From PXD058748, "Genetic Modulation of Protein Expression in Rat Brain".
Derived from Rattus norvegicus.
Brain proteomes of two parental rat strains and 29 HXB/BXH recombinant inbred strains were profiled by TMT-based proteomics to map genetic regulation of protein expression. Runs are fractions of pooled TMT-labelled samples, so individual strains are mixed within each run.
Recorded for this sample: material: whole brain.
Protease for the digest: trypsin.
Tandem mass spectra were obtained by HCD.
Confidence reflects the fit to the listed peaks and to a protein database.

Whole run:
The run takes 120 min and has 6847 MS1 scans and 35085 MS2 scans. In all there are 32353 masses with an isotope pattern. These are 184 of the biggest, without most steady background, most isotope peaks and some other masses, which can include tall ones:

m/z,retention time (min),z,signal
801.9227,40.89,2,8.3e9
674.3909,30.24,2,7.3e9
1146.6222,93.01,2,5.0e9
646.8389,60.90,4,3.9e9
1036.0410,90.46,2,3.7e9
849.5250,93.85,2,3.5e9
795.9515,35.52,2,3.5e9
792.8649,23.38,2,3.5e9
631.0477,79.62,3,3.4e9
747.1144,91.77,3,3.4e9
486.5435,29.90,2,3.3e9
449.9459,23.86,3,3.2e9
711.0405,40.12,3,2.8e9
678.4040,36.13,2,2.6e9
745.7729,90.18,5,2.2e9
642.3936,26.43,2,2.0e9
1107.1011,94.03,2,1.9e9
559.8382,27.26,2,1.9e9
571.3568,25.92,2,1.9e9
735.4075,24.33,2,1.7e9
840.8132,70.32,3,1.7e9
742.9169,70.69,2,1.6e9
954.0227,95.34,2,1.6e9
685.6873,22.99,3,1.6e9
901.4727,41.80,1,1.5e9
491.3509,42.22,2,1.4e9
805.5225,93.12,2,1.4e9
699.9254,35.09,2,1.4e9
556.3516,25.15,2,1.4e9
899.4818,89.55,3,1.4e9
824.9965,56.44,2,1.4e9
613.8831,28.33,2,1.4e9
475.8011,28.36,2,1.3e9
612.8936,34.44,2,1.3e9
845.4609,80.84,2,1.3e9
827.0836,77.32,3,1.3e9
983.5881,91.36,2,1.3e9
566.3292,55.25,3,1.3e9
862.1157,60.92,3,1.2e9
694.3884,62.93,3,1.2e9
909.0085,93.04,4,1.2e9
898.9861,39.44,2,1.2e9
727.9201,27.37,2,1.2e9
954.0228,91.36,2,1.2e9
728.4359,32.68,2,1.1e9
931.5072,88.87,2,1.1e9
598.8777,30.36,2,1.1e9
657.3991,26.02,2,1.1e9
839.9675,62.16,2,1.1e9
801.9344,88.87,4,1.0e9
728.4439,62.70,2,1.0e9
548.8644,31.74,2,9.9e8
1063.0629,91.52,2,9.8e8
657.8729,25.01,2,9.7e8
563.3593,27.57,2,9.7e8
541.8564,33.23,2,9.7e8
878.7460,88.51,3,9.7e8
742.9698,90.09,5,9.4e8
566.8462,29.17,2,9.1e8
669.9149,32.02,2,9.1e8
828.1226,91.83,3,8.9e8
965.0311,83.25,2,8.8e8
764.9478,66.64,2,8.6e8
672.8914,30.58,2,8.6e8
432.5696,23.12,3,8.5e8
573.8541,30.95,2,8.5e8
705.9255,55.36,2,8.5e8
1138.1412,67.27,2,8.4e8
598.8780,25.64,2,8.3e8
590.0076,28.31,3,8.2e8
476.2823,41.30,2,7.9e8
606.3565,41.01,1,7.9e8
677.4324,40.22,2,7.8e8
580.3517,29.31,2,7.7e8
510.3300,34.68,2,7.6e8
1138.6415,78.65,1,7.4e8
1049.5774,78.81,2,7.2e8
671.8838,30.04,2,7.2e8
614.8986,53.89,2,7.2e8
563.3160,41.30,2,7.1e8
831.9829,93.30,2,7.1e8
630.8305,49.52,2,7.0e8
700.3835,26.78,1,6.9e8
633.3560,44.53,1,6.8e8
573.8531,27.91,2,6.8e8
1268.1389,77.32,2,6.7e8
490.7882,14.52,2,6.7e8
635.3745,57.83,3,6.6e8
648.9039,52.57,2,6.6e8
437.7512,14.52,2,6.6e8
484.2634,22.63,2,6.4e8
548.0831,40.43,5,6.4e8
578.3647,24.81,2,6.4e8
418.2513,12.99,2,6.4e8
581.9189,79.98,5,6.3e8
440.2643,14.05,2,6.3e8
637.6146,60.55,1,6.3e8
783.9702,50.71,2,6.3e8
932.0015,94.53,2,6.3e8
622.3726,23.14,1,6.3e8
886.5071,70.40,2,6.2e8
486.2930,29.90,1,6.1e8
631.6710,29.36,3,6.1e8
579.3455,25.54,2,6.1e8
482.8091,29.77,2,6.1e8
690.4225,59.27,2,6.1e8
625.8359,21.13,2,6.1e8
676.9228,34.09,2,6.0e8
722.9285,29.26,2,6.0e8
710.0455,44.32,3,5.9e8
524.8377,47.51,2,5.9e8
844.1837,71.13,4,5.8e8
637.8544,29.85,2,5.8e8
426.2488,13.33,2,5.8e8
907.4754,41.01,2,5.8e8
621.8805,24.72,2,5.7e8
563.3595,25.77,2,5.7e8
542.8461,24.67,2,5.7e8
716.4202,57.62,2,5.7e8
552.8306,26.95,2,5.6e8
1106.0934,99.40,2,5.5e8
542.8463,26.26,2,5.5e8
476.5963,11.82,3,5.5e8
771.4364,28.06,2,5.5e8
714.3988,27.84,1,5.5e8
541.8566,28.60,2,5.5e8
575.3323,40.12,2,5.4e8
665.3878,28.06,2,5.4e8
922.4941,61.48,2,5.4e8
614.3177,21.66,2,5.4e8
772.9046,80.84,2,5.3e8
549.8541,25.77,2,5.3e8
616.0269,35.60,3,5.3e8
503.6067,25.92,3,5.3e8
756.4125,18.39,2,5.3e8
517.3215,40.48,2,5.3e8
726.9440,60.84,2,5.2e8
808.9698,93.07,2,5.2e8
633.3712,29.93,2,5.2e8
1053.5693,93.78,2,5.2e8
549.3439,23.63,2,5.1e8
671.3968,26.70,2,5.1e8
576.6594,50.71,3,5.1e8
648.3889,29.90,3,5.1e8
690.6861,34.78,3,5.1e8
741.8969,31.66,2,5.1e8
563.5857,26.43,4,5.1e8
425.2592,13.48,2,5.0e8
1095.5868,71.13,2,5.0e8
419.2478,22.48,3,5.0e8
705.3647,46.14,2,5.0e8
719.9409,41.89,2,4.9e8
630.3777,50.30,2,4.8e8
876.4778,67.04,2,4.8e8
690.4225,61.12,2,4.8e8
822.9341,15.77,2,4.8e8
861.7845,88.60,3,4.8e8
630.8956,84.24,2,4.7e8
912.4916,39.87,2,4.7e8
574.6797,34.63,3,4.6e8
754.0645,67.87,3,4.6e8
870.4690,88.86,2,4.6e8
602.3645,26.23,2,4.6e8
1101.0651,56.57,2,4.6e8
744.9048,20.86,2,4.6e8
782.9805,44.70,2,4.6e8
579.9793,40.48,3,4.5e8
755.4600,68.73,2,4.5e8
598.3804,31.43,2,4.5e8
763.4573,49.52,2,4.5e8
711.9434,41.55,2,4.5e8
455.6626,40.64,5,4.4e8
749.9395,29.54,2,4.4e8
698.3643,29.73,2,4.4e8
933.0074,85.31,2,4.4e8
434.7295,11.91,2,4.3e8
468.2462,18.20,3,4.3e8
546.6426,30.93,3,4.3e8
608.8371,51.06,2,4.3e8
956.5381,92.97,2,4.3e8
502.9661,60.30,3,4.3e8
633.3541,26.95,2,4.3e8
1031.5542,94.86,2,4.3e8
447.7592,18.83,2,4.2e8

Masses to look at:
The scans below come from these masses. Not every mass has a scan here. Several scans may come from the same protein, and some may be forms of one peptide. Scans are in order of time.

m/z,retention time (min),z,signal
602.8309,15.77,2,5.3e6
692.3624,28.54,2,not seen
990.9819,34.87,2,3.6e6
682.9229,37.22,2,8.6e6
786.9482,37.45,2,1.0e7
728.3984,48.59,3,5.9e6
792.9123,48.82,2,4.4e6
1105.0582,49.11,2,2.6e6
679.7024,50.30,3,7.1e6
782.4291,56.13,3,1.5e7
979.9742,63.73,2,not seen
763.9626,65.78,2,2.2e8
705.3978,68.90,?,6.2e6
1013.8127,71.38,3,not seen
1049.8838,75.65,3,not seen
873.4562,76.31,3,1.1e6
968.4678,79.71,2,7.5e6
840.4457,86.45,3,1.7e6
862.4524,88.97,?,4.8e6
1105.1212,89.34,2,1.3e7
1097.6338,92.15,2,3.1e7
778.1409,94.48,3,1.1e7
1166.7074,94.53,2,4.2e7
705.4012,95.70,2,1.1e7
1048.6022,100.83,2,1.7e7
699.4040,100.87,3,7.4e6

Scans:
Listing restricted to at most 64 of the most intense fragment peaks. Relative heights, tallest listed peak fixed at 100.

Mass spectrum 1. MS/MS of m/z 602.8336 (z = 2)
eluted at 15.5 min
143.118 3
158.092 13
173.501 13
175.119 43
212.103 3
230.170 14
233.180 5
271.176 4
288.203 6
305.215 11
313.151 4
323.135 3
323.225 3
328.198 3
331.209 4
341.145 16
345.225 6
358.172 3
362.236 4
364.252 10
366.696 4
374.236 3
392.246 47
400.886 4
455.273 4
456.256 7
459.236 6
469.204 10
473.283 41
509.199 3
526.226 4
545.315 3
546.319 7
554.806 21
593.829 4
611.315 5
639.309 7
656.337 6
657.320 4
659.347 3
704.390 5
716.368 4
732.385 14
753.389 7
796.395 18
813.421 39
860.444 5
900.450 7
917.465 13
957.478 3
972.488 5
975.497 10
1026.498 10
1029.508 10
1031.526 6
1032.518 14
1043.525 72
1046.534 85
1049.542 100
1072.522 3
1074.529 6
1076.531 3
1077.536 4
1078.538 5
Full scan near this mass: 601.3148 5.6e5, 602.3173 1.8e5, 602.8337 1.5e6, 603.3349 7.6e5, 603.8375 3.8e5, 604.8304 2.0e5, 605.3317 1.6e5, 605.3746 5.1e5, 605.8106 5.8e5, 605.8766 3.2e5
Identified fragments:
* 175.12 = y1 +R
* 288.20 = y2 +L
* 345.23 = y3 +G
* 473.28 = y4 +Q
* 659.35 = y6 +GE
* 716.37 = y7 +G
* 813.42 = y8 +P
* 392.25 = b1 +[+304.2071]-S
* 546.32 = b3 +PG
* 732.39 = b5 +GE
* 860.44 = b6 +Q
* 917.47 = b7 +G
* 158.09 = y1-NH3
* 271.18 = y2-NH3
* 328.20 = y3-NH3
* 455.27 = y4-H2O
* 456.26 = y4-NH3
* 796.40 = y8-NH3
* 364.25 = a1
* 704.39 = a5
* 593.83 = precursor-H2O^2+
* 212.10 = internal PGG
* 341.15 = internal PGGE
* 469.20 = internal PGGEQ
* 526.23 = internal PGGEQG
* 305.22 = whole tag
Rank 1: [+304.2071]-SPGGEQGLR
Chance of being right: 0.99
Close rivals: none in contention

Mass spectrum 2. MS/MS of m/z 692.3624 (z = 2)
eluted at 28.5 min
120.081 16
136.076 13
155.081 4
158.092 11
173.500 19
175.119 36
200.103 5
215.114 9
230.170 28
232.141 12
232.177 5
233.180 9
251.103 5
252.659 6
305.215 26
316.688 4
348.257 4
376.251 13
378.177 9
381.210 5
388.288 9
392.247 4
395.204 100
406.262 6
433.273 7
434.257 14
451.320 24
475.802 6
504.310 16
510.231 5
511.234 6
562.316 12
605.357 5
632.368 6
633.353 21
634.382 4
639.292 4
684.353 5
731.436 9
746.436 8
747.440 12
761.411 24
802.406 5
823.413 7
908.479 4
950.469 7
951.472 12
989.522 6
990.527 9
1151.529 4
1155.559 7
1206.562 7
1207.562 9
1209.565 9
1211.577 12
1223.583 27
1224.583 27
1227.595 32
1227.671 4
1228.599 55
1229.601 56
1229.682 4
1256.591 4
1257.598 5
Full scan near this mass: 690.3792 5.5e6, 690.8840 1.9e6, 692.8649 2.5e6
Identified fragments:
* 175.12 = y1 +R
* 232.14 = y2 +G
* 395.20 = y3 +Y
* 510.23 = y4 +D
* 950.47 = y8
* 434.26 = b1 +[+304.2071]-E
* 562.32 = b2 +Q
* 633.35 = b3 +A
* 746.44 = b4 +L
* 989.52 = b6 +QD
* 158.09 = y1-NH3
* 215.11 = y2-NH3
* 378.18 = y3-NH3
* 406.26 = a1
* 605.36 = a3
* 136.08 = immonium Y
* 305.22 = whole tag
Rank 1: [+304.2071]-EQALQDYGR
Chance of being right: 0.99
Close rivals: none in contention

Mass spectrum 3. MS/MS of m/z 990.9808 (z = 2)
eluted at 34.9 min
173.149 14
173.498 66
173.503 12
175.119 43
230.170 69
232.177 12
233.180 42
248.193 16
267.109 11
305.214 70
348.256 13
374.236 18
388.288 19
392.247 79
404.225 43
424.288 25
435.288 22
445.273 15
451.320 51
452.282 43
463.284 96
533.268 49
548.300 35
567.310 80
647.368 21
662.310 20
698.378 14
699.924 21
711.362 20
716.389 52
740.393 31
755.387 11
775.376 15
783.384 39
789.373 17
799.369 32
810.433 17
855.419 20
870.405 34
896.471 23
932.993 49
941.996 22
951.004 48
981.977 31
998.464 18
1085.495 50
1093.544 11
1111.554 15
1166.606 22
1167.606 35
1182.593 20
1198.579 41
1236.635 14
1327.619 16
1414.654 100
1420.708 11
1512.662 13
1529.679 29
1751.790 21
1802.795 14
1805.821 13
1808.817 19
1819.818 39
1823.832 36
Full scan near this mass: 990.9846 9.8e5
Identified fragments:
* 175.12 = y1 +R
* 404.23 = y3 +TQ
* 533.27 = y4 +E
* 662.31 = y5 +E
* 799.37 = y6 +H
* 870.41 = y7 +A
* 998.46 = y8 +Q
* 1085.50 = y9 +S
* 1198.58 = y10 +L
* 1327.62 = y11 +E
* 1414.65 = y12 +S
* 1529.68 = y13 +D
* 452.28 = b1 +[+304.2071]-F
* 567.31 = b2 +D
* 783.38 = b4 +SE
* 896.47 = b5 +L
* 1111.55 = b7 +SQ
* 1182.59 = b8 +A
* 789.37 = b11^2+ +HEE
* 1512.66 = y13-NH3
* 1093.54 = b7-H2O
* 424.29 = a1
* 755.39 = a4
* 981.98 = precursor-H2O^2+
* 305.21 = whole tag
Rank 1: [+304.2071]-FDSELSQAHEETQR
Chance of being right: 0.99
Close rivals: none in contention

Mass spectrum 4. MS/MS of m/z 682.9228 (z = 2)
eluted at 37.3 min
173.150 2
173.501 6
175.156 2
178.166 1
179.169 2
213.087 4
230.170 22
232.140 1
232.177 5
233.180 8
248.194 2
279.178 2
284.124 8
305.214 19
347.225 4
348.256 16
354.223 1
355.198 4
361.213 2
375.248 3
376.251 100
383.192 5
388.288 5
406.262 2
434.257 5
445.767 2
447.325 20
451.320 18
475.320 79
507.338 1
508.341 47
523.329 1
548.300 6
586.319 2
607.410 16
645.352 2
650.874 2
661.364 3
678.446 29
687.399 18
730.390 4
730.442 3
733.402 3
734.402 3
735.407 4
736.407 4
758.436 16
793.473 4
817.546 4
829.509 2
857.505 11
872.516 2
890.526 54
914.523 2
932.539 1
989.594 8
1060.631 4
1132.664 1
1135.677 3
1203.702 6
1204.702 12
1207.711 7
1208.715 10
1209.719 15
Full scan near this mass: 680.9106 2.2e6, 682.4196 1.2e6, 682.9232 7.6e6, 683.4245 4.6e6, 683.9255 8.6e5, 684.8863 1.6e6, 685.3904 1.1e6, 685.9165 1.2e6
Identified fragments:
* 451.32 = y1 +K[+304.2071]
* 508.34 = y2 +G
* 607.41 = y3 +V
* 817.55 = y5 +PI
* 434.26 = b1 +[+304.2071]-E
* 548.30 = b2 +N
* 645.35 = b3 +P
* 758.44 = b4 +I
* 857.51 = b5 +V
* 914.52 = b6 +G
* 406.26 = a1
* 730.44 = a4
* 829.51 = a5
* 305.21 = whole tag
Rank 1: [+304.2071]-ENPIVGK[+304.2071]
Chance of being right: 0.98
Close rivals: none in contention

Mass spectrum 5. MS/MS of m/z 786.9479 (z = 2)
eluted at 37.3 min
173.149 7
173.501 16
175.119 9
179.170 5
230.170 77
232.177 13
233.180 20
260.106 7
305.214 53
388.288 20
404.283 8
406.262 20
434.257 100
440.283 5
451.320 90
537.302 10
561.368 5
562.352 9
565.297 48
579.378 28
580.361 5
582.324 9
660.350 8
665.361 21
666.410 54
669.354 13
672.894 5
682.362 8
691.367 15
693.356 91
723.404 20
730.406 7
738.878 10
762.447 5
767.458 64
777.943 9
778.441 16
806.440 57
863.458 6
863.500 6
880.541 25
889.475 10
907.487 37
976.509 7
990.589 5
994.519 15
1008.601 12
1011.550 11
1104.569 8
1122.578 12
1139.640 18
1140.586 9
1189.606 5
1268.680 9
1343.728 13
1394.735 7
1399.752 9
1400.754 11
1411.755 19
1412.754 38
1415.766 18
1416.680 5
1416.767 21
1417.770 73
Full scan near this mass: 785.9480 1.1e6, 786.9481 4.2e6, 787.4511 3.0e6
Identified fragments:
* 451.32 = y1 +K[+304.2071]
* 579.38 = y2 +Q
* 666.41 = y3 +S
* 767.46 = y4 +T
* 880.54 = y5 +L
* 1008.60 = y6 +Q
* 1139.64 = y7 +M
* 434.26 = b1 +[+304.2071]-E
* 565.30 = b2 +M
* 693.36 = b3 +Q
* 806.44 = b4 +L
* 907.49 = b5 +T
* 994.52 = b6 +S
* 1122.58 = b7 +Q
* 561.37 = y2-H2O
* 562.35 = y2-NH3
* 990.59 = y6-H2O
* 889.48 = b5-H2O
* 976.51 = b6-H2O
* 1104.57 = b7-H2O
* 406.26 = a1
* 537.30 = a2
* 665.36 = a3
* 777.94 = precursor-H2O^2+
* 778.44 = precursor-NH3^2+
* 260.11 = internal MQ
* 305.21 = whole tag
Rank 1: [+304.2071]-EMQLTSQK[+304.2071]
Chance of being right: 0.99
Close rivals: none in contention

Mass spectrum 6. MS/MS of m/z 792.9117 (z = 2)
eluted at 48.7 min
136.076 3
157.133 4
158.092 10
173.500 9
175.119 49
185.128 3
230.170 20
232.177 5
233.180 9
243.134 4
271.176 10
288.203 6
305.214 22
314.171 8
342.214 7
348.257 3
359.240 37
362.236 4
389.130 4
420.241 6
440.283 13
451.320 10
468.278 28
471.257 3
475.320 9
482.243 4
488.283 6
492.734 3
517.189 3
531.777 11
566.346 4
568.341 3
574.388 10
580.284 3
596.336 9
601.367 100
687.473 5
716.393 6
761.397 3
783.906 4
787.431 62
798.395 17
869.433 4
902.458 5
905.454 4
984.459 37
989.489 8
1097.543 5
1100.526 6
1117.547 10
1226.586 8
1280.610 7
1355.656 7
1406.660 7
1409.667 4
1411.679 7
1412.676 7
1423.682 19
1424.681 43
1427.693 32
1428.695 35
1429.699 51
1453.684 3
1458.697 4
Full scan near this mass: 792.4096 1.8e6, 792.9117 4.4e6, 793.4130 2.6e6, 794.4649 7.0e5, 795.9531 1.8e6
Identified fragments:
* 175.12 = y1 +R
* 288.20 = y2 +L
* 359.24 = y3 +A
* 488.28 = y4 +E
* 601.37 = y5 +L
* 716.39 = y6 +D
* 787.43 = y7 +A
* 902.46 = y8 +D
* 989.49 = y9 +S
* 1117.55 = y10 +Q
* 468.28 = b1 +[+304.2071]-Y
* 596.34 = b2 +Q
* 798.40 = b4 +SD
* 869.43 = b5 +A
* 984.46 = b6 +D
* 1097.54 = b7 +L
* 1226.59 = b8 +E
* 158.09 = y1-NH3
* 271.18 = y2-NH3
* 342.21 = y3-NH3
* 471.26 = y4-NH3
* 1100.53 = y10-NH3
* 440.28 = a1
* 568.34 = a2
* 783.91 = precursor-H2O^2+
* 157.13 = internal AL-CO
* 185.13 = internal AL
* 243.13 = internal LE
* 314.17 = internal LEA
* 389.13 = internal SDAD
* 136.08 = immonium Y
* 305.21 = whole tag
Rank 1: [+304.2071]-YQSDADLEALR
Chance of being right: 0.99
Close rivals: none in contention

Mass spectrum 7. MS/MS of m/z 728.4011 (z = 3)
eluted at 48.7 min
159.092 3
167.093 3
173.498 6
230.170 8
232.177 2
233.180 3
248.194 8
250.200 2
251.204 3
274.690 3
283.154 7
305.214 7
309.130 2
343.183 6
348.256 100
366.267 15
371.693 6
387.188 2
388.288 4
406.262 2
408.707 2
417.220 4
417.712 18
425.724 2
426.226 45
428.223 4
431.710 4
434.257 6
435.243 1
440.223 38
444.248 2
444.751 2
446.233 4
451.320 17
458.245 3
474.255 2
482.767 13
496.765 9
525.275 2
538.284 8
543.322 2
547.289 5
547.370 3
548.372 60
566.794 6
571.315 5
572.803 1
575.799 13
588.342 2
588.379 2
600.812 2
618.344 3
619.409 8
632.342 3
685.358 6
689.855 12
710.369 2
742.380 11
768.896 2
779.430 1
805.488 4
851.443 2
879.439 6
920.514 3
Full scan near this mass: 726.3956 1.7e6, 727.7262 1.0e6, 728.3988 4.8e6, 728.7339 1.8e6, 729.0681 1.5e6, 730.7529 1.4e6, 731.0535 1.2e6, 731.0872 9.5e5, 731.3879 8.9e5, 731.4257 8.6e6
Identified fragments:
* 451.32 = y1 +K[+304.2071]
* 548.37 = y2 +P
* 274.69 = y2^2+
* 619.41 = y3 +A
* 805.49 = y4 +W
* 920.51 = y5 +D
* 434.26 = b1 +[+304.2071]-E
* 571.32 = b2 +H
* 685.36 = b3 +N
* 343.18 = b3^2+
* 742.38 = b4 +G
* 371.69 = b4^2+
* 879.44 = b5 +H
* 440.22 = b5^2+
* 496.77 = b6^2+ +I
* 547.29 = b7^2+ +T
* 575.80 = b8^2+ +G
* 632.34 = b9^2+ +I
* 689.86 = b10^2+ +D
* 431.71 = b5-NH3^2+
* 538.28 = b7-H2O^2+
* 566.79 = b8-H2O^2+
* 406.26 = a1
* 543.32 = a2
* 851.44 = a5
* 309.13 = internal HNG
* 387.19 = internal TGID
* 159.09 = immonium W
* 305.21 = whole tag
Rank 1: [+304.2071]-EHNGHITGIDWAPK[+304.2071]
Chance of being right: 0.99
Close rivals: none in contention

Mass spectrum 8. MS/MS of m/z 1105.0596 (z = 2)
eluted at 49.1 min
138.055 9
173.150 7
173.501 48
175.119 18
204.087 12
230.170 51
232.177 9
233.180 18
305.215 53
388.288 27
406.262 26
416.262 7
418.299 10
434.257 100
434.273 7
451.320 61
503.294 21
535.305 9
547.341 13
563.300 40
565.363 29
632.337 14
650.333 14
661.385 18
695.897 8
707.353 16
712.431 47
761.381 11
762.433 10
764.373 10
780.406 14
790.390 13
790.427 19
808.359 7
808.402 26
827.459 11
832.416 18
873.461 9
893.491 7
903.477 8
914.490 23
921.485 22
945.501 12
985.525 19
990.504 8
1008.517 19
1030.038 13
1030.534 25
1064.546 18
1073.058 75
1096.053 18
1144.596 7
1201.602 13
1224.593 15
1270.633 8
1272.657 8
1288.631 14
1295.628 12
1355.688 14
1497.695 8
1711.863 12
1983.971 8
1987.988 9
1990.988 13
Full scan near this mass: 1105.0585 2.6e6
Identified fragments:
* 451.32 = y1 +K[+304.2071]
* 565.36 = y2 +N
* 712.43 = y3 +F
* 827.46 = y4 +D
* 914.49 = y5 +S
* 985.53 = y6 +A
* 1201.60 = y8 +SE
* 1288.63 = y9 +S
* 434.26 = b1 +[+304.2071]-E
* 563.30 = b2 +E
* 650.33 = b3 +S
* 707.35 = b4 +G
* 808.40 = b5 +T
* 921.49 = b6 +L
* 1008.52 = b7 +S
* 1224.59 = b9 +SE
* 1295.63 = b10 +A
* 1497.70 = b12 +SD
* 1270.63 = y9-H2O
* 790.39 = b5-H2O
* 903.48 = b6-H2O
* 990.50 = b7-H2O
* 406.26 = a1
* 535.31 = a2
* 780.41 = a5
* 893.49 = a6
* 1096.05 = precursor-H2O^2+
* 305.22 = whole tag
Rank 1: [+304.2071]-EESGTLSSEASDFNK[+304.2071]
Chance of being right: 0.99
Close rivals: none in contention

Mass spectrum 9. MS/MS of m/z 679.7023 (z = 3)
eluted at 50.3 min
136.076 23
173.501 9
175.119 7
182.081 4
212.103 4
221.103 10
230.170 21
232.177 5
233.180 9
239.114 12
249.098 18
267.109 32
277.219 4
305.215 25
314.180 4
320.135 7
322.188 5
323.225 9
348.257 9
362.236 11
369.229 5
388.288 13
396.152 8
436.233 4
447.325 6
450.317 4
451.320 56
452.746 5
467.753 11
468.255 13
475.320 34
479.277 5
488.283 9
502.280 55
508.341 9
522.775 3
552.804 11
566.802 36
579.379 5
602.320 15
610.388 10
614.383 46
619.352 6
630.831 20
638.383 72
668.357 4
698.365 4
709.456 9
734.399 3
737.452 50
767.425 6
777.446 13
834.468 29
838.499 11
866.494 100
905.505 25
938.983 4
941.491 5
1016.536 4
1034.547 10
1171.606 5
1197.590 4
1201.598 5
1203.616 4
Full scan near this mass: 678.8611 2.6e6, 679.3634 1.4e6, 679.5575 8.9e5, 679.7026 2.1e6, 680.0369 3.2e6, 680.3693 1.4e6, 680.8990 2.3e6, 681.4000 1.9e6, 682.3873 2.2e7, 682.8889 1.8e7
Identified fragments:
* 451.32 = y1 +K[+304.2071]
* 614.38 = y2 +Y
* 777.45 = y3 +Y
* 834.47 = y4 +G
* 905.51 = y5 +A
* 1034.55 = y6 +E
* 1171.61 = y7 +H
* 362.24 = b1 +[+304.2071]-G
* 475.32 = b2 +L
* 638.38 = b3 +Y
* 737.45 = b4 +V
* 866.49 = b5 +E
* 502.28 = b6^2+ +H
* 566.80 = b7^2+ +E
* 602.32 = b8^2+ +A
* 630.83 = b9^2+ +G
* 1016.54 = y6-H2O
* 447.33 = a2
* 610.39 = a3
* 709.46 = a4
* 838.50 = a5
* 239.11 = internal EH-CO
* 249.10 = internal EH-H2O
* 267.11 = internal EH
* 396.15 = internal EHE
* 136.08 = immonium Y
* 305.22 = whole tag
Rank 1: [+304.2071]-GLYVEHEAGYYK[+304.2071]
Chance of being right: 0.99
Close rivals: none in contention

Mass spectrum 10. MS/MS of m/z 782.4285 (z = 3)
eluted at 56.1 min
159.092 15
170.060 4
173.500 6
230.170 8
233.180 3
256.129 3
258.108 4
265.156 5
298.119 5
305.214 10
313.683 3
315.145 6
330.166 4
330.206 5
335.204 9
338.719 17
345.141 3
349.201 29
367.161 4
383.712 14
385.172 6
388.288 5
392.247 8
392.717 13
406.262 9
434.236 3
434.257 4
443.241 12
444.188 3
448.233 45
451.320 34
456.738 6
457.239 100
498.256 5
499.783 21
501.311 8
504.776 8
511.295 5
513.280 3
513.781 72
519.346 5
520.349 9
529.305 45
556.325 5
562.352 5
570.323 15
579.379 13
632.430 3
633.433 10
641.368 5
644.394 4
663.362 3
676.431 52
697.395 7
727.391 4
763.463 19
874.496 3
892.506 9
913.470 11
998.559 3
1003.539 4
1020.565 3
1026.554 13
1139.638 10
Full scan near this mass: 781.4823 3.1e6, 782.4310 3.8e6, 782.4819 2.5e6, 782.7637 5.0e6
Identified fragments:
* 451.32 = y1 +K[+304.2071]
* 579.38 = y2 +Q
* 676.43 = y3 +P
* 338.72 = y3^2+
* 763.46 = y4 +S
* 892.51 = y5 +E
* 1020.57 = y6 +Q
* 392.25 = b1 +[+304.2071]-S
* 529.31 = b2 +H
* 265.16 = b2^2+
* 313.68 = b3^2+ +P
* 697.40 = b4 +A
* 349.20 = b4^2+
* 392.72 = b5^2+ +S
* 913.47 = b6 +E
* 457.24 = b6^2+
* 1026.55 = b7 +L
* 513.78 = b7^2+
* 1139.64 = b8 +L
* 570.32 = b8^2+
* 663.36 = b9^2+ +W
* 727.39 = b10^2+ +Q
* 562.35 = y2-NH3
* 330.21 = y3-NH3^2+
* 874.50 = y5-H2O
* 1003.54 = y6-NH3
* 511.30 = b2-H2O
* 383.71 = b5-H2O^2+
* 448.23 = b6-H2O^2+
* 504.78 = b7-H2O^2+
* 501.31 = a2
* 998.56 = a7
* 256.13 = internal PAS
* 258.11 = internal QE
* 315.15 = internal WQ
* 330.17 = internal SEL
* 345.14 = internal QES
* 385.17 = internal PASE
* 444.19 = internal WQE
* 498.26 = internal PASEL
* 159.09 = immonium W
* 305.21 = whole tag
Rank 1: [+304.2071]-SHPASELLWQESPQK[+304.2071]
Chance of being right: 0.99
Close rivals: none in contention

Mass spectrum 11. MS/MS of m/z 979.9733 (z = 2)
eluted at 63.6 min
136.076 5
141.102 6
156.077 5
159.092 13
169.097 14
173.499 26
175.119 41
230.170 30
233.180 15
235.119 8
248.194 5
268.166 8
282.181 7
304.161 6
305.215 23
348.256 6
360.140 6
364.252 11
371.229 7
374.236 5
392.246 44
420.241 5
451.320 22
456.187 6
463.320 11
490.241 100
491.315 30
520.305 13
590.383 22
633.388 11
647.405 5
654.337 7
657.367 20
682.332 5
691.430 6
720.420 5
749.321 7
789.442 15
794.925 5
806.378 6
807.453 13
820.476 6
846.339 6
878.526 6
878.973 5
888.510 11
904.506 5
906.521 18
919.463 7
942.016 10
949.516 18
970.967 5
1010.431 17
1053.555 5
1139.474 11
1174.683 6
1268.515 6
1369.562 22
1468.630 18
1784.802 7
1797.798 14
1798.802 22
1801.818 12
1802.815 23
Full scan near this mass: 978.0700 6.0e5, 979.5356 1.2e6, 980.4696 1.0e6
Identified fragments:
* 175.12 = y1 +R
* 304.16 = y2 +E
* 490.24 = y3 +W
* 749.32 = y6 +GSD
* 1010.43 = y8 +FN
* 1139.47 = y9 +E
* 1268.52 = y10 +E
* 1369.56 = y11 +T
* 1468.63 = y12 +V
* 392.25 = b1 +[+304.2071]-S
* 491.32 = b2 +V
* 590.38 = b3 +V
* 691.43 = b4 +T
* 820.48 = b5 +E
* 949.52 = b6 +E
* 846.34 = y7-NH3
* 364.25 = a1
* 463.32 = a2
* 970.97 = precursor-H2O^2+
* 360.14 = internal TEE
* 159.09 = immonium W
* 305.22 = whole tag
Rank 1: [+304.2071]-SVVTEEFNGSDWER
Chance of being right: 0.99
Close rivals: none in contention

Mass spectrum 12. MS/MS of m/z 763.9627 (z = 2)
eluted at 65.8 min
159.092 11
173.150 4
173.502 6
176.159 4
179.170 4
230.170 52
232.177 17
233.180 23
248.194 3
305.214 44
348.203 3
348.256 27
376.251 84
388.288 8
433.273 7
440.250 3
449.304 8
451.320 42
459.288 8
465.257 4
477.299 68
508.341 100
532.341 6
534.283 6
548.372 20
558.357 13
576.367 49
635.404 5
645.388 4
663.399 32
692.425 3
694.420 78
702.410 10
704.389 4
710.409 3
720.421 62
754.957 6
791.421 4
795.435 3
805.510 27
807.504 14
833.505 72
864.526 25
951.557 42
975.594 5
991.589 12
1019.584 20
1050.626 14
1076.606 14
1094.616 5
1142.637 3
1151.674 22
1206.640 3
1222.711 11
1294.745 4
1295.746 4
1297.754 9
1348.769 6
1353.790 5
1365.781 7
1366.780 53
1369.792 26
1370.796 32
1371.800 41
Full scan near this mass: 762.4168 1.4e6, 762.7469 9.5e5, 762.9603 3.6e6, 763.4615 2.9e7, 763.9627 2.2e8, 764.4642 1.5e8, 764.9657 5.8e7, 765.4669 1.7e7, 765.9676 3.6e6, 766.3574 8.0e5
Identified fragments:
* 451.32 = y1 +K[+304.2071]
* 508.34 = y2 +G
* 694.42 = y3 +W
* 807.50 = y4 +L
* 864.53 = y5 +G
* 951.56 = y6 +S
* 1050.63 = y7 +V
* 1151.67 = y8 +T
* 376.25 = b1 +[+304.2071]-A
* 477.30 = b2 +T
* 576.37 = b3 +V
* 663.40 = b4 +S
* 720.42 = b5 +G
* 833.51 = b6 +L
* 1019.58 = b7 +W
* 1076.61 = b8 +G
* 459.29 = b2-H2O
* 558.36 = b3-H2O
* 645.39 = b4-H2O
* 702.41 = b5-H2O
* 348.26 = a1
* 449.30 = a2
* 548.37 = a3
* 635.40 = a4
* 692.43 = a5
* 805.51 = a6
* 991.59 = a7
* 754.96 = precursor-H2O^2+
* 159.09 = immonium W
* 305.21 = whole tag
Rank 1: [+304.2071]-ATVSGLWGK[+304.2071]
Chance of being right: 0.99
Close rivals: none in contention

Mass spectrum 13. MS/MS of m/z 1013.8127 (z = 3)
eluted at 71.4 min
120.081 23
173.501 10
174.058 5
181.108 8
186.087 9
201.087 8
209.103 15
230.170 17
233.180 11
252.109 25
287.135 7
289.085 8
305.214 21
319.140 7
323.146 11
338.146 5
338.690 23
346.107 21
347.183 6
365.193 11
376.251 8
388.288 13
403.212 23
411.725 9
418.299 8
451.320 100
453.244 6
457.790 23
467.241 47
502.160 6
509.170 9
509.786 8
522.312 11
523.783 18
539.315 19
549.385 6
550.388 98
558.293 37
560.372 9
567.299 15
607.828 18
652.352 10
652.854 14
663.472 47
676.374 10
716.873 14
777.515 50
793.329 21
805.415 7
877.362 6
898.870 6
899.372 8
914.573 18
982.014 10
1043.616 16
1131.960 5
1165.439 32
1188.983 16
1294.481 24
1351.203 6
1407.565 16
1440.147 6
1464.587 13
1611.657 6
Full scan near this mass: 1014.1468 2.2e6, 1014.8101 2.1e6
Identified fragments:
* 451.32 = y1 +K[+304.2071]
* 550.39 = y2 +V
* 663.47 = y3 +I
* 777.52 = y4 +N
* 914.57 = y5 +H
* 457.79 = y5^2+
* 174.06 = b1 +[+42.0106]-M
* 289.09 = b2 +D
* 346.11 = b3 +G
* 509.17 = b4 +Y
* 793.33 = b6 +QR
* 1165.44 = b9 +PC[+57.0215]D
* 1294.48 = b10 +E
* 1407.57 = b11 +I
* 1464.59 = b12 +G
* 1611.66 = b13 +F
* 898.87 = b15^2+ +NA
* 1131.96 = b19^2+
* 1188.98 = b20^2+ +N
* 181.11 = internal AH-CO
* 186.09 = internal NA
* 201.09 = internal AE
* 209.10 = internal AH
* 252.11 = internal HN
* 319.14 = internal GFN
* 323.15 = internal AHN
* 338.15 = internal EAH
* 365.19 = internal HNI
* 502.16 = internal PC[+57.0215]DE
* 120.08 = immonium F
* 305.21 = whole tag
* 899.37 = b15^2+ M+1
Rank 1: [+42.0106]-MDGYQRPC[+57.0215]DEIGFNAEEAHNIVK[+304.2071]
Chance of being right: 0.95
Close rivals: none in contention

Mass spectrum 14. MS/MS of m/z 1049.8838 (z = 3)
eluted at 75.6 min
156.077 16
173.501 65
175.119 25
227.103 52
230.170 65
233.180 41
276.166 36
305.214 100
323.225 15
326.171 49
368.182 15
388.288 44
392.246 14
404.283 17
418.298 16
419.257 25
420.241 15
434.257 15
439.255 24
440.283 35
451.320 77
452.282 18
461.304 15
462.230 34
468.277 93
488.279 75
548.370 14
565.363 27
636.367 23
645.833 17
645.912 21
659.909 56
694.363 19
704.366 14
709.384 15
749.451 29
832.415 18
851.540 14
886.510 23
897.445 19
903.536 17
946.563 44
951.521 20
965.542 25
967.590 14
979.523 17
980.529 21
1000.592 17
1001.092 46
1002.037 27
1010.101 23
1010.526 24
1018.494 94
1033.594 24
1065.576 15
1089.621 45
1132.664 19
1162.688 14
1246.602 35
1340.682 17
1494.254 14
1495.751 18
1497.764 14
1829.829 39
Identified fragments:
* 175.12 = y1 +R
* 276.17 = y2 +T
* 462.23 = y4 +GE
* 832.42 = y8
* 1018.49 = y9 +W
* 1246.60 = y11 +ID
* 1829.83 = y16
* 1340.68 = y21^2+
* 468.28 = b1 +[+304.2071]-Y
* 636.37 = b3 +PA
* 749.45 = b4 +L
* 886.51 = b5 +H
* 659.91 = b6^2+ +K[+304.2071]
* 951.52 = b11^2+
* 1065.58 = b13^2+ +ID
* 440.28 = a1
* 851.54 = internal PALHK[+304.2071]
* 305.21 = whole tag
Rank 1: [+304.2071]-YPALHK[+304.2071]PENQDIDWGALEGETR
Chance of being right: 0.99
Close rivals: none in contention

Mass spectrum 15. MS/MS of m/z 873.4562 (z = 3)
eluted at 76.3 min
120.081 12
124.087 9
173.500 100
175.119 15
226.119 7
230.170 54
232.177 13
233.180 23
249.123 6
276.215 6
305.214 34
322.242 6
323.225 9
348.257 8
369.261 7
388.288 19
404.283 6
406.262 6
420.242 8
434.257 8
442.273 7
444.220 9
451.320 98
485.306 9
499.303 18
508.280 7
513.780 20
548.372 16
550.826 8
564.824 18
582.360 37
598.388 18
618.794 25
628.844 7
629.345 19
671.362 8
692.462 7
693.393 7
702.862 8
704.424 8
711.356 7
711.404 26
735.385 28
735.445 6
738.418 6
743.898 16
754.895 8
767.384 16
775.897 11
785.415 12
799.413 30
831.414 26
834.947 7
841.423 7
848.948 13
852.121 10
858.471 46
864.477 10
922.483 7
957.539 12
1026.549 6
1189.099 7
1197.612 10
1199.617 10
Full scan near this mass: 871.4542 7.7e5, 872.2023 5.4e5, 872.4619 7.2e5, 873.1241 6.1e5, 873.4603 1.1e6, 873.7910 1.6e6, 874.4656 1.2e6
Identified fragments:
* 451.32 = y1 +K[+304.2071]
* 582.36 = y2 +M
* 711.40 = y3 +E
* 858.47 = y4 +F
* 957.54 = y5 +V
* 369.26 = b1^2+ +[+304.2071]-K[+304.2071]
* 499.30 = b3^2+ +ME
* 564.82 = b4^2+ +M
* 629.35 = b5^2+ +E
* 702.86 = b6^2+ +M[+15.9949]
* 767.38 = b7^2+ +E
* 831.41 = b8^2+ +Q
* 693.39 = y3-H2O
* 1197.61 = y7-NH3
* 852.12 = precursor-CH4SO^3+
* 120.08 = immonium F
* 305.21 = whole tag
Rank 1: [+304.2071]-K[+304.2071]MEMEM[+15.9949]EQVFEMK[+304.2071]
Chance of being right: 0.99
Close rivals: none in contention

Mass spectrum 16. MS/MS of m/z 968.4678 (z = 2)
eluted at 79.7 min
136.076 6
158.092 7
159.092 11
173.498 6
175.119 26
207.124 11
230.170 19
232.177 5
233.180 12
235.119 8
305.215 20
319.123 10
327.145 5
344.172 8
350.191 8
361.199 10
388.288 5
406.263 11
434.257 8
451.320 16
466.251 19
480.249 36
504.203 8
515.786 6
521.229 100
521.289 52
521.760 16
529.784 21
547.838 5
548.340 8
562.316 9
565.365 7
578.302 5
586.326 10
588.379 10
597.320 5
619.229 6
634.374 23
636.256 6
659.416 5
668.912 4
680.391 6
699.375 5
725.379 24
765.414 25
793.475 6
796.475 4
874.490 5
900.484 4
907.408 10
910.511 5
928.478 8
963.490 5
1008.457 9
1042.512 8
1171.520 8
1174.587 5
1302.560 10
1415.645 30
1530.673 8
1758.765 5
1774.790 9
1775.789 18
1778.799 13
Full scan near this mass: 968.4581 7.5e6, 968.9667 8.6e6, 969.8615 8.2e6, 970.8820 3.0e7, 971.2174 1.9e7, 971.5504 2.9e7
Identified fragments:
* 175.12 = y1 +R
* 361.20 = y2 +W
* 521.23 = y3 +C[+57.0215]
* 636.26 = y4 +D
* 907.41 = y7 +GTL
* 1008.46 = y8 +T
* 1171.52 = y9 +Y
* 1302.56 = y10 +M
* 1415.65 = y11 +I
* 1530.67 = y12 +D
* 406.26 = b1 +[+304.2071]-T
* 521.29 = b2 +D
* 634.37 = b3 +I
* 765.41 = b4 +M
* 928.48 = b5 +Y
* 158.09 = y1-NH3
* 344.17 = y2-NH3
* 504.20 = y3-NH3
* 619.23 = y4-NH3
* 900.48 = a5
* 136.08 = immonium Y
* 159.09 = immonium W
* 305.22 = whole tag
Rank 1: [+304.2071]-TDIMYTGTLDC[+57.0215]WR
Chance of being right: 0.99
Close rivals: none in contention
Probable co-eluting peptide: [+304.2071]-AADHVEDLPGALSTLSDLHAHK[+304.2071] (3+), giving y1 451.32, b3 562.32, y2 588.38, y3 659.42, b4 699.38, y4 796.48, b7 1042.51

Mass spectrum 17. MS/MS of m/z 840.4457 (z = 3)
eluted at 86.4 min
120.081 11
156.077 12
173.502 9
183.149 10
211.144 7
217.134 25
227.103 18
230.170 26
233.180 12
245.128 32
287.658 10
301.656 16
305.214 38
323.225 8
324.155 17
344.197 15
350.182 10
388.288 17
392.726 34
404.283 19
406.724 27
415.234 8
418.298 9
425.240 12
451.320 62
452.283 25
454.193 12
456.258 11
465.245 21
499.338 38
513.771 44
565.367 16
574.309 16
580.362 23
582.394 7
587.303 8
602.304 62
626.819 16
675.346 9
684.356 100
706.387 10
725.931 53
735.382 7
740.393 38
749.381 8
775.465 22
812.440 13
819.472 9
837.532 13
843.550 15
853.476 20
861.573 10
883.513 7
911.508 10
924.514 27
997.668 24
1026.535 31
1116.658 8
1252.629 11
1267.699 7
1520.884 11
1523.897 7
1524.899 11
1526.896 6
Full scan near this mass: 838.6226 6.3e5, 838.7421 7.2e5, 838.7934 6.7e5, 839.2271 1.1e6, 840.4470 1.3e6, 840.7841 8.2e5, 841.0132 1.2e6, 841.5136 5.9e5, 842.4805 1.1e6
Identified fragments:
* 451.32 = y1 +K[+304.2071]
* 580.36 = y2 +E
* 740.39 = y3 +C[+57.0215]
* 853.48 = y4 +L
* 924.51 = y5 +A
* 1267.70 = y8 +PFV
* 465.25 = b1 +[+304.2071]-C[+57.0215]
* 602.30 = b2 +H
* 301.66 = b2^2+
* 350.18 = b3^2+ +P
* 812.44 = b4 +L
* 406.72 = b4^2+
* 911.51 = b5 +V
* 456.26 = b5^2+
* 1026.54 = b6 +D
* 513.77 = b6^2+
* 1252.63 = b8 +PE
* 626.82 = b8^2+
* 675.35 = b9^2+ +P
* 574.31 = a2
* 883.51 = a5
* 324.16 = internal PEP
* 344.20 = internal PFV
* 415.23 = internal PFVA
* 425.24 = internal PLVD
* 120.08 = immonium F
* 305.21 = whole tag
Rank 1: [+304.2071]-C[+57.0215]HPLVDPEPFVALC[+57.0215]EK[+304.2071]
Chance of being right: 0.99
Close rivals: none in contention

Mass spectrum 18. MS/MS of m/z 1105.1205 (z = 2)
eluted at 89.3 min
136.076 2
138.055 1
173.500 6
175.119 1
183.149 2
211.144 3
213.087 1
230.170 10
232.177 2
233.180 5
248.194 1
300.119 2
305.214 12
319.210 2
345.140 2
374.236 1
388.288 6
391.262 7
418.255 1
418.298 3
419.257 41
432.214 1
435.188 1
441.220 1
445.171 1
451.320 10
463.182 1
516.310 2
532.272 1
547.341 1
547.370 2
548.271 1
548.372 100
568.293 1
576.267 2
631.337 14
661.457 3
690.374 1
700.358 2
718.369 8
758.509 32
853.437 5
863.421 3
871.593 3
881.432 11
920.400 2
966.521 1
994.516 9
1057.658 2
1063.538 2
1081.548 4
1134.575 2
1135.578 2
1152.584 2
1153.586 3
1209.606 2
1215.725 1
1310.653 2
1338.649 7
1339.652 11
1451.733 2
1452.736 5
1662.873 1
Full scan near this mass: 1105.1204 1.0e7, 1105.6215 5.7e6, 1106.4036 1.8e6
Identified fragments:
* 451.32 = y1 +K[+304.2071]
* 548.37 = y2 +P
* 661.46 = y3 +L
* 758.51 = y4 +P
* 871.59 = y5 +I
* 1057.66 = y7 +GE
* 1215.73 = y9 +SA
* 419.26 = b1 +[+304.2071]-N
* 516.31 = b2 +P
* 631.34 = b3 +D
* 718.37 = b4 +S
* 881.43 = b5 +Y
* 994.52 = b6 +L
* 1081.55 = b7 +S
* 1152.58 = b8 +A
* 1209.61 = b9 +G
* 1338.65 = b10 +E
* 1451.73 = b11 +I
* 700.36 = b4-H2O
* 863.42 = b5-H2O
* 1063.54 = b7-H2O
* 1134.58 = b8-H2O
* 391.26 = a1
* 690.37 = a4
* 853.44 = a5
* 966.52 = a6
* 1310.65 = a10
* 183.15 = internal IP-CO
* 211.14 = internal IP
* 213.09 = internal PD
* 300.12 = internal PDS
* 345.14 = internal SAGE
* 463.18 = internal PDSY
* 576.27 = internal PDSYL
* 136.08 = immonium Y
* 305.21 = whole tag
* 1135.58 = b8-H2O M+1
Rank 1: [+304.2071]-NPDSYLSAGEIPLPK[+304.2071]
Chance of being right: 0.99
Close rivals: none in contention

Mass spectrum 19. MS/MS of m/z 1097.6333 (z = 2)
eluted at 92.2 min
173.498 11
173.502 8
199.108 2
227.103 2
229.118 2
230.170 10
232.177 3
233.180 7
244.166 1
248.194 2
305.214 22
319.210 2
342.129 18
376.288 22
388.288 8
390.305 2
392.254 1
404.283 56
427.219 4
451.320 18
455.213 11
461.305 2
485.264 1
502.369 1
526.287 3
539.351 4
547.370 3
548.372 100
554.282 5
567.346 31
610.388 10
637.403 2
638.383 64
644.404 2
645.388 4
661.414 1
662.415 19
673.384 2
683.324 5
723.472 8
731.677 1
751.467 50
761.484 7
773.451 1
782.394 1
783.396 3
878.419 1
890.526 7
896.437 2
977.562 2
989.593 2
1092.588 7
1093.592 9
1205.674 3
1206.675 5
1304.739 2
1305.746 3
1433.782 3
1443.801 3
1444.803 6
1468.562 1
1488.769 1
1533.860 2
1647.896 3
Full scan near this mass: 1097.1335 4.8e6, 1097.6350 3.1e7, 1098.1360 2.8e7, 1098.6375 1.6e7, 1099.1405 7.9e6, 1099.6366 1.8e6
Identified fragments:
* 451.32 = y1 +K[+304.2071]
* 548.37 = y2 +P
* 662.42 = y3 +N
* 761.48 = y4 +V
* 890.53 = y5 +E
* 989.59 = y6 +V
* 1443.80 = y10
* 404.28 = b1 +[+304.2071]-V
* 567.35 = b2 +Y
* 638.38 = b3 +A
* 751.47 = b4 +L
* 977.56 = b6 +PE
* 1092.59 = b7 +D
* 1205.67 = b8 +L
* 1304.74 = b9 +V
* 1433.78 = b10 +E
* 644.40 = y3-H2O
* 645.39 = y3-NH3
* 376.29 = a1
* 539.35 = a2
* 610.39 = a3
* 723.47 = a4
* 199.11 = internal PE-CO
* 227.10 = internal PE
* 229.12 = internal DL
* 342.13 = internal PED
* 455.21 = internal LPED
* 554.28 = internal PEDLV
* 683.32 = internal PEDLVE
* 305.21 = whole tag
* 1093.59 = b7 M+1
* 1305.75 = b9 M+1
Rank 1: [+304.2071]-VYALPEDLVEVNPK[+304.2071]
Chance of being right: 0.99
Close rivals: none in contention

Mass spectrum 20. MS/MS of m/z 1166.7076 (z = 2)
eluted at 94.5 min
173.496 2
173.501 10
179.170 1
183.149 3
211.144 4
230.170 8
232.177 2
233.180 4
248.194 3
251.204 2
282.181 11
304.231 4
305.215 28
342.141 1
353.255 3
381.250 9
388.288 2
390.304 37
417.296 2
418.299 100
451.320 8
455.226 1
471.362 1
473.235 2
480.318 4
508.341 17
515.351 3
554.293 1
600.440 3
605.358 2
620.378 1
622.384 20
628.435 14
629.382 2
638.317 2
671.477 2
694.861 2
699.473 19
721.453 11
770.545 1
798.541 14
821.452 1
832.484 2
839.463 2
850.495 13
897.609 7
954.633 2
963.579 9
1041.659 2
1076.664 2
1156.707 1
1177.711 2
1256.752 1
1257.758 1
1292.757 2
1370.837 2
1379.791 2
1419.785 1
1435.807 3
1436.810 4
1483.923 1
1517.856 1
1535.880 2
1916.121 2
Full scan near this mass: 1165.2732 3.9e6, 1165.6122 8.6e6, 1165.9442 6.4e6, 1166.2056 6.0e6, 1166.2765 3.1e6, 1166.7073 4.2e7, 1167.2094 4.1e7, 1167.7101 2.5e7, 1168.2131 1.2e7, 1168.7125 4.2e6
Identified fragments:
* 451.32 = y1 +K[+304.2071]
* 508.34 = y2 +G
* 622.38 = y3 +N
* 721.45 = y4 +V
* 850.50 = y5 +E
* 963.58 = y6 +I
* 1076.66 = y7 +I
* 1177.71 = y8 +T
* 1435.81 = y11 +GSN
* 418.30 = b1 +[+304.2071]-L
* 515.35 = b2 +P
* 628.44 = b3 +L
* 699.47 = b4 +A
* 798.54 = b5 +V
* 897.61 = b6 +V
* 954.63 = b7 +G
* 1041.66 = b8 +S
* 1256.75 = b10 +NT
* 605.36 = y3-NH3
* 832.48 = y5-H2O
* 1517.86 = y12-NH3
* 390.30 = a1
* 600.44 = a3
* 671.48 = a4
* 770.55 = a5
* 183.15 = internal PL-CO
* 211.14 = internal PL
* 282.18 = internal PLA
* 381.25 = internal PLAV
* 480.32 = internal PLAVV
* 305.22 = whole tag
* 1257.76 = b10 M+1
* 1436.81 = y11 M+1
Rank 1: [+304.2071]-LPLAVVGSNTIIEVNGK[+304.2071]
Chance of being right: 0.99
Close rivals: none in contention

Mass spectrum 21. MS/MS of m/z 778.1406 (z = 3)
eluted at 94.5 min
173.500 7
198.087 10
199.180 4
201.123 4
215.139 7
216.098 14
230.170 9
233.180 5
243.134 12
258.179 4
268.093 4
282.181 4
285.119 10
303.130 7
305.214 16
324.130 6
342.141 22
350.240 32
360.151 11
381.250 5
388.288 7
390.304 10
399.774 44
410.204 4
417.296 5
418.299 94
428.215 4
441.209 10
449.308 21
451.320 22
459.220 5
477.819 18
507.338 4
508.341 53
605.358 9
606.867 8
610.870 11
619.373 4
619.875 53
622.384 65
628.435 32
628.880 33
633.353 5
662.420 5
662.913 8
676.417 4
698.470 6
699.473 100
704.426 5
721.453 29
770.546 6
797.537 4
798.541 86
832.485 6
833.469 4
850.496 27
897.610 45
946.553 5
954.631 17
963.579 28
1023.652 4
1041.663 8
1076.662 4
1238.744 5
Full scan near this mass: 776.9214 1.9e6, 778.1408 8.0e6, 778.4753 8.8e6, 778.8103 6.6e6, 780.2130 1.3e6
The same neutral mass as scan 20, at another charge and at about the same time. Recurring here: that scan's b8, y1, y2, y3, y4, y5, y6 and y7.
Identified fragments:
* 451.32 = y1 +K[+304.2071]
* 508.34 = y2 +G
* 622.38 = y3 +N
* 721.45 = y4 +V
* 850.50 = y5 +E
* 963.58 = y6 +I
* 1076.66 = y7 +I
* 418.30 = b1 +[+304.2071]-L
* 628.44 = b3 +PL
* 699.47 = b4 +A
* 798.54 = b5 +V
* 897.61 = b6 +V
* 954.63 = b7 +G
* 1041.66 = b8 +S
* 605.36 = y3-NH3
* 704.43 = y4-NH3
* 832.49 = y5-H2O
* 833.47 = y5-NH3
* 946.55 = y6-NH3
* 1023.65 = b8-H2O
* 1238.74 = b10-H2O
* 390.30 = a1
* 770.55 = a5
* 198.09 = internal NT-H2O
* 215.14 = internal TI
* 216.10 = internal NT
* 243.13 = internal IE
* 282.18 = internal PLA
* 285.12 = internal SNT-H2O
* 303.13 = internal SNT
* 360.15 = internal GSNT
* 381.25 = internal PLAV
* 305.21 = whole tag
Rank 1: [+304.2071]-LPLAVVGSNTIIEVNGK[+304.2071]
Chance of being right: 0.99
Close rivals: none in contention

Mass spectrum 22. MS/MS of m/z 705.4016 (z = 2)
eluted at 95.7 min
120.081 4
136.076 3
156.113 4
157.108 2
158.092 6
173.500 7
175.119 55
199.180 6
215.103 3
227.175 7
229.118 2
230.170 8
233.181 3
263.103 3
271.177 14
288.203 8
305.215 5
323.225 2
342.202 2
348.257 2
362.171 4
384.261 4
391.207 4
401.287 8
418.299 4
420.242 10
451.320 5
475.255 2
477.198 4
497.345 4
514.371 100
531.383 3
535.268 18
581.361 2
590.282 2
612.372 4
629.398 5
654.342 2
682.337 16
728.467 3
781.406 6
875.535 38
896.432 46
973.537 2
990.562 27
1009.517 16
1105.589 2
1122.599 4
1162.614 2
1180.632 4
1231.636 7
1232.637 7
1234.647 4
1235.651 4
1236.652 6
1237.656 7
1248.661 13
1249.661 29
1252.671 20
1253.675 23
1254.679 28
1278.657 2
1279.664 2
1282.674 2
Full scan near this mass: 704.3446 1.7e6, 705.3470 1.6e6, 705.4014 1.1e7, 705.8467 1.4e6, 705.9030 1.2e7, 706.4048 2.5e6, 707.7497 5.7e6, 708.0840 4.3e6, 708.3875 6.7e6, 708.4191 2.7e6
Identified fragments:
* 175.12 = y1 +R
* 288.20 = y2 +L
* 401.29 = y3 +L
* 514.37 = y4 +L
* 629.40 = y5 +D
* 728.47 = y6 +V
* 875.54 = y7 +F
* 990.56 = y8 +D
* 420.24 = b1 +[+304.2071]-D
* 535.27 = b2 +D
* 682.34 = b3 +F
* 781.41 = b4 +V
* 896.43 = b5 +D
* 1009.52 = b6 +L
* 1122.60 = b7 +L
* 157.11 = y1-H2O
* 158.09 = y1-NH3
* 271.18 = y2-NH3
* 384.26 = y3-NH3
* 497.35 = y4-NH3
* 612.37 = y5-NH3
* 973.54 = y8-NH3
* 654.34 = a3
* 199.18 = internal LL-CO
* 215.10 = internal VD
* 227.18 = internal LL
* 229.12 = internal DL
* 263.10 = internal DF
* 342.20 = internal DLL
* 362.17 = internal DFV
* 475.26 = internal FVDL
* 477.20 = internal DFVD
* 120.08 = immonium F
* 305.22 = whole tag
Rank 1: [+304.2071]-DDFVDLLLR
Chance of being right: 0.99
Close rivals: none in contention

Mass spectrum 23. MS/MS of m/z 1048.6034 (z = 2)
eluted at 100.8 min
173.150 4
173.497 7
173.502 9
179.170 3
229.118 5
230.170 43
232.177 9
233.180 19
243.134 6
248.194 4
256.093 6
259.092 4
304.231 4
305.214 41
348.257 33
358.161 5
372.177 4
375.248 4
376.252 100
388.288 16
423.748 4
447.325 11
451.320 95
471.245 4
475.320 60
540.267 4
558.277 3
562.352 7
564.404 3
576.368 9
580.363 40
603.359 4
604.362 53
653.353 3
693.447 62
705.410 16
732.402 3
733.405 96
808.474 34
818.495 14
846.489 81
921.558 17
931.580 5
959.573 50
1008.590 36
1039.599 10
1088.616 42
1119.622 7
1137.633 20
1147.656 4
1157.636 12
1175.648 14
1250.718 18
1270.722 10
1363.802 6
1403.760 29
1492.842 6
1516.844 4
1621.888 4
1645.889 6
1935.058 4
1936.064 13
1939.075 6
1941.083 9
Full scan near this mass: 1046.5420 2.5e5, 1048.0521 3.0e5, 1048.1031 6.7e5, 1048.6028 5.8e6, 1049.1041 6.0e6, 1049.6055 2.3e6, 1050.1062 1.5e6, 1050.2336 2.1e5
Identified fragments:
* 451.32 = y1 +K[+304.2071]
* 580.36 = y2 +E
* 693.45 = y3 +L
* 808.47 = y4 +D
* 921.56 = y5 +L
* 1008.59 = y6 +S
* 1137.63 = y7 +E
* 1250.72 = y8 +L
* 1363.80 = y9 +L
* 1492.84 = y10 +E
* 1621.89 = y11 +E
* 376.25 = b1 +[+304.2071]-A
* 475.32 = b2 +V
* 604.36 = b3 +E
* 733.41 = b4 +E
* 846.49 = b5 +L
* 959.57 = b6 +L
* 1088.62 = b7 +E
* 1175.65 = b8 +S
* 1403.76 = b10 +LD
* 1516.84 = b11 +L
* 1645.89 = b12 +E
* 562.35 = y2-H2O
* 1119.62 = y7-H2O
* 1157.64 = b8-H2O
* 1270.72 = b9-H2O
* 348.26 = a1
* 447.33 = a2
* 576.37 = a3
* 705.41 = a4
* 818.50 = a5
* 931.58 = a6
* 1147.66 = a8
* 1039.60 = precursor-H2O^2+
* 229.12 = internal VE
* 243.13 = internal EL
* 259.09 = internal EE
* 358.16 = internal VEE
* 372.18 = internal EEL
* 471.25 = internal VEEL
* 305.21 = whole tag
Rank 1: [+304.2071]-AVEELLESLDLEK[+304.2071]
Chance of being right: 0.99
Close rivals: none in contention

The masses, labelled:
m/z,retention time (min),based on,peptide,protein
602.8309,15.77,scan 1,[+304.2071]-SPGGEQGLR,Rph3a
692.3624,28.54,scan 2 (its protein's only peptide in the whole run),[+304.2071]-EQALQDYGR,Bin3 (rests on one peptide)
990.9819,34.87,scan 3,[+304.2071]-FDSELSQAHEETQR,Myo18a
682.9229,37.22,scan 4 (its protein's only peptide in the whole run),[+304.2071]-ENPIVGK[+304.2071],Rasa2 (rests on one peptide)
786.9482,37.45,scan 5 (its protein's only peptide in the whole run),[+304.2071]-EMQLTSQK[+304.2071],Cit (rests on one peptide)
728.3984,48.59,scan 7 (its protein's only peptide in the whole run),[+304.2071]-EHNGHITGIDWAPK[+304.2071],Arpc1a (rests on one peptide)
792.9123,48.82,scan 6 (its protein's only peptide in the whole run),[+304.2071]-YQSDADLEALR,Ppp1r13b (rests on one peptide)
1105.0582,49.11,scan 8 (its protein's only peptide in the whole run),[+304.2071]-EESGTLSSEASDFNK[+304.2071],Ccdc186 (rests on one peptide)
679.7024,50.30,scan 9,[+304.2071]-GLYVEHEAGYYK[+304.2071],Vwf
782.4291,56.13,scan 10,[+304.2071]-SHPASELLWQESPQK[+304.2071],Mapt
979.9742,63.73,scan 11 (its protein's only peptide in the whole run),[+304.2071]-SVVTEEFNGSDWER,Cenpv (rests on one peptide)
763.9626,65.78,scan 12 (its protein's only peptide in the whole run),[+304.2071]-ATVSGLWGK[+304.2071],Hemoglobin subunit beta-2 (P11517) (or a close relative) (rests on one peptide)
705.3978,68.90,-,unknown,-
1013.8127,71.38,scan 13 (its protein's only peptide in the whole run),[+42.0106]-MDGYQRPC[+57.0215]DEIGFNAEEAHNIVK[+304.2071],Dynlt3 (rests on one peptide)
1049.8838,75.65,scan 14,[+304.2071]-YPALHK[+304.2071]PENQDIDWGALEGETR,Lcp1
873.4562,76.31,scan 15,[+304.2071]-K[+304.2071]MEMEM[+15.9949]EQVFEMK[+304.2071],Septin7
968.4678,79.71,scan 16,[+304.2071]-TDIMYTGTLDC[+57.0215]WR,Slc25a5
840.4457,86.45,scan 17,[+304.2071]-C[+57.0215]HPLVDPEPFVALC[+57.0215]EK[+304.2071],Vwf
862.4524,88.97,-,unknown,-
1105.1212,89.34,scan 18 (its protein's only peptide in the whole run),[+304.2071]-NPDSYLSAGEIPLPK[+304.2071],Gpr107 (rests on one peptide)
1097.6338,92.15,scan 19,[+304.2071]-VYALPEDLVEVNPK[+304.2071],Lcp1
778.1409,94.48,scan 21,[+304.2071]-LPLAVVGSNTIIEVNGK[+304.2071],Septin7
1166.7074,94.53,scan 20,[+304.2071]-LPLAVVGSNTIIEVNGK[+304.2071],Septin7
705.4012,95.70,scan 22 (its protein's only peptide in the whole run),[+304.2071]-DDFVDLLLR,Ppp6r1 (rests on one peptide)
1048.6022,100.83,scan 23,[+304.2071]-AVEELLESLDLEK[+304.2071],Myo18a
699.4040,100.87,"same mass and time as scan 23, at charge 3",[+304.2071]-AVEELLESLDLEK[+304.2071],Myo18a

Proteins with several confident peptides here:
- Scans 3 and 23: 2 peptides of Unconventional myosin-XVIIIa (Myo18a, D3ZFD0). These scans cover residues 1138-1150 and 1453-1466 of its 2044 residues.
- Scans 9 and 17: 2 peptides of von Willebrand factor (Vwf, F1M957). These scans cover residues 117-128 and 237-252 of its 2812 residues.
- Scans 14 and 19: 2 peptides of Lymphocyte cytosolic protein 1 (Lcp1, A0A8I6G984). These scans cover residues 466-487 and 689-702 of its 719 residues.
- Scans 15, 20 and 21: 2 peptides of Septin-7 (Septin7, Q9WVC0). These scans cover residues 243-259 and 351-363 of its 436 residues.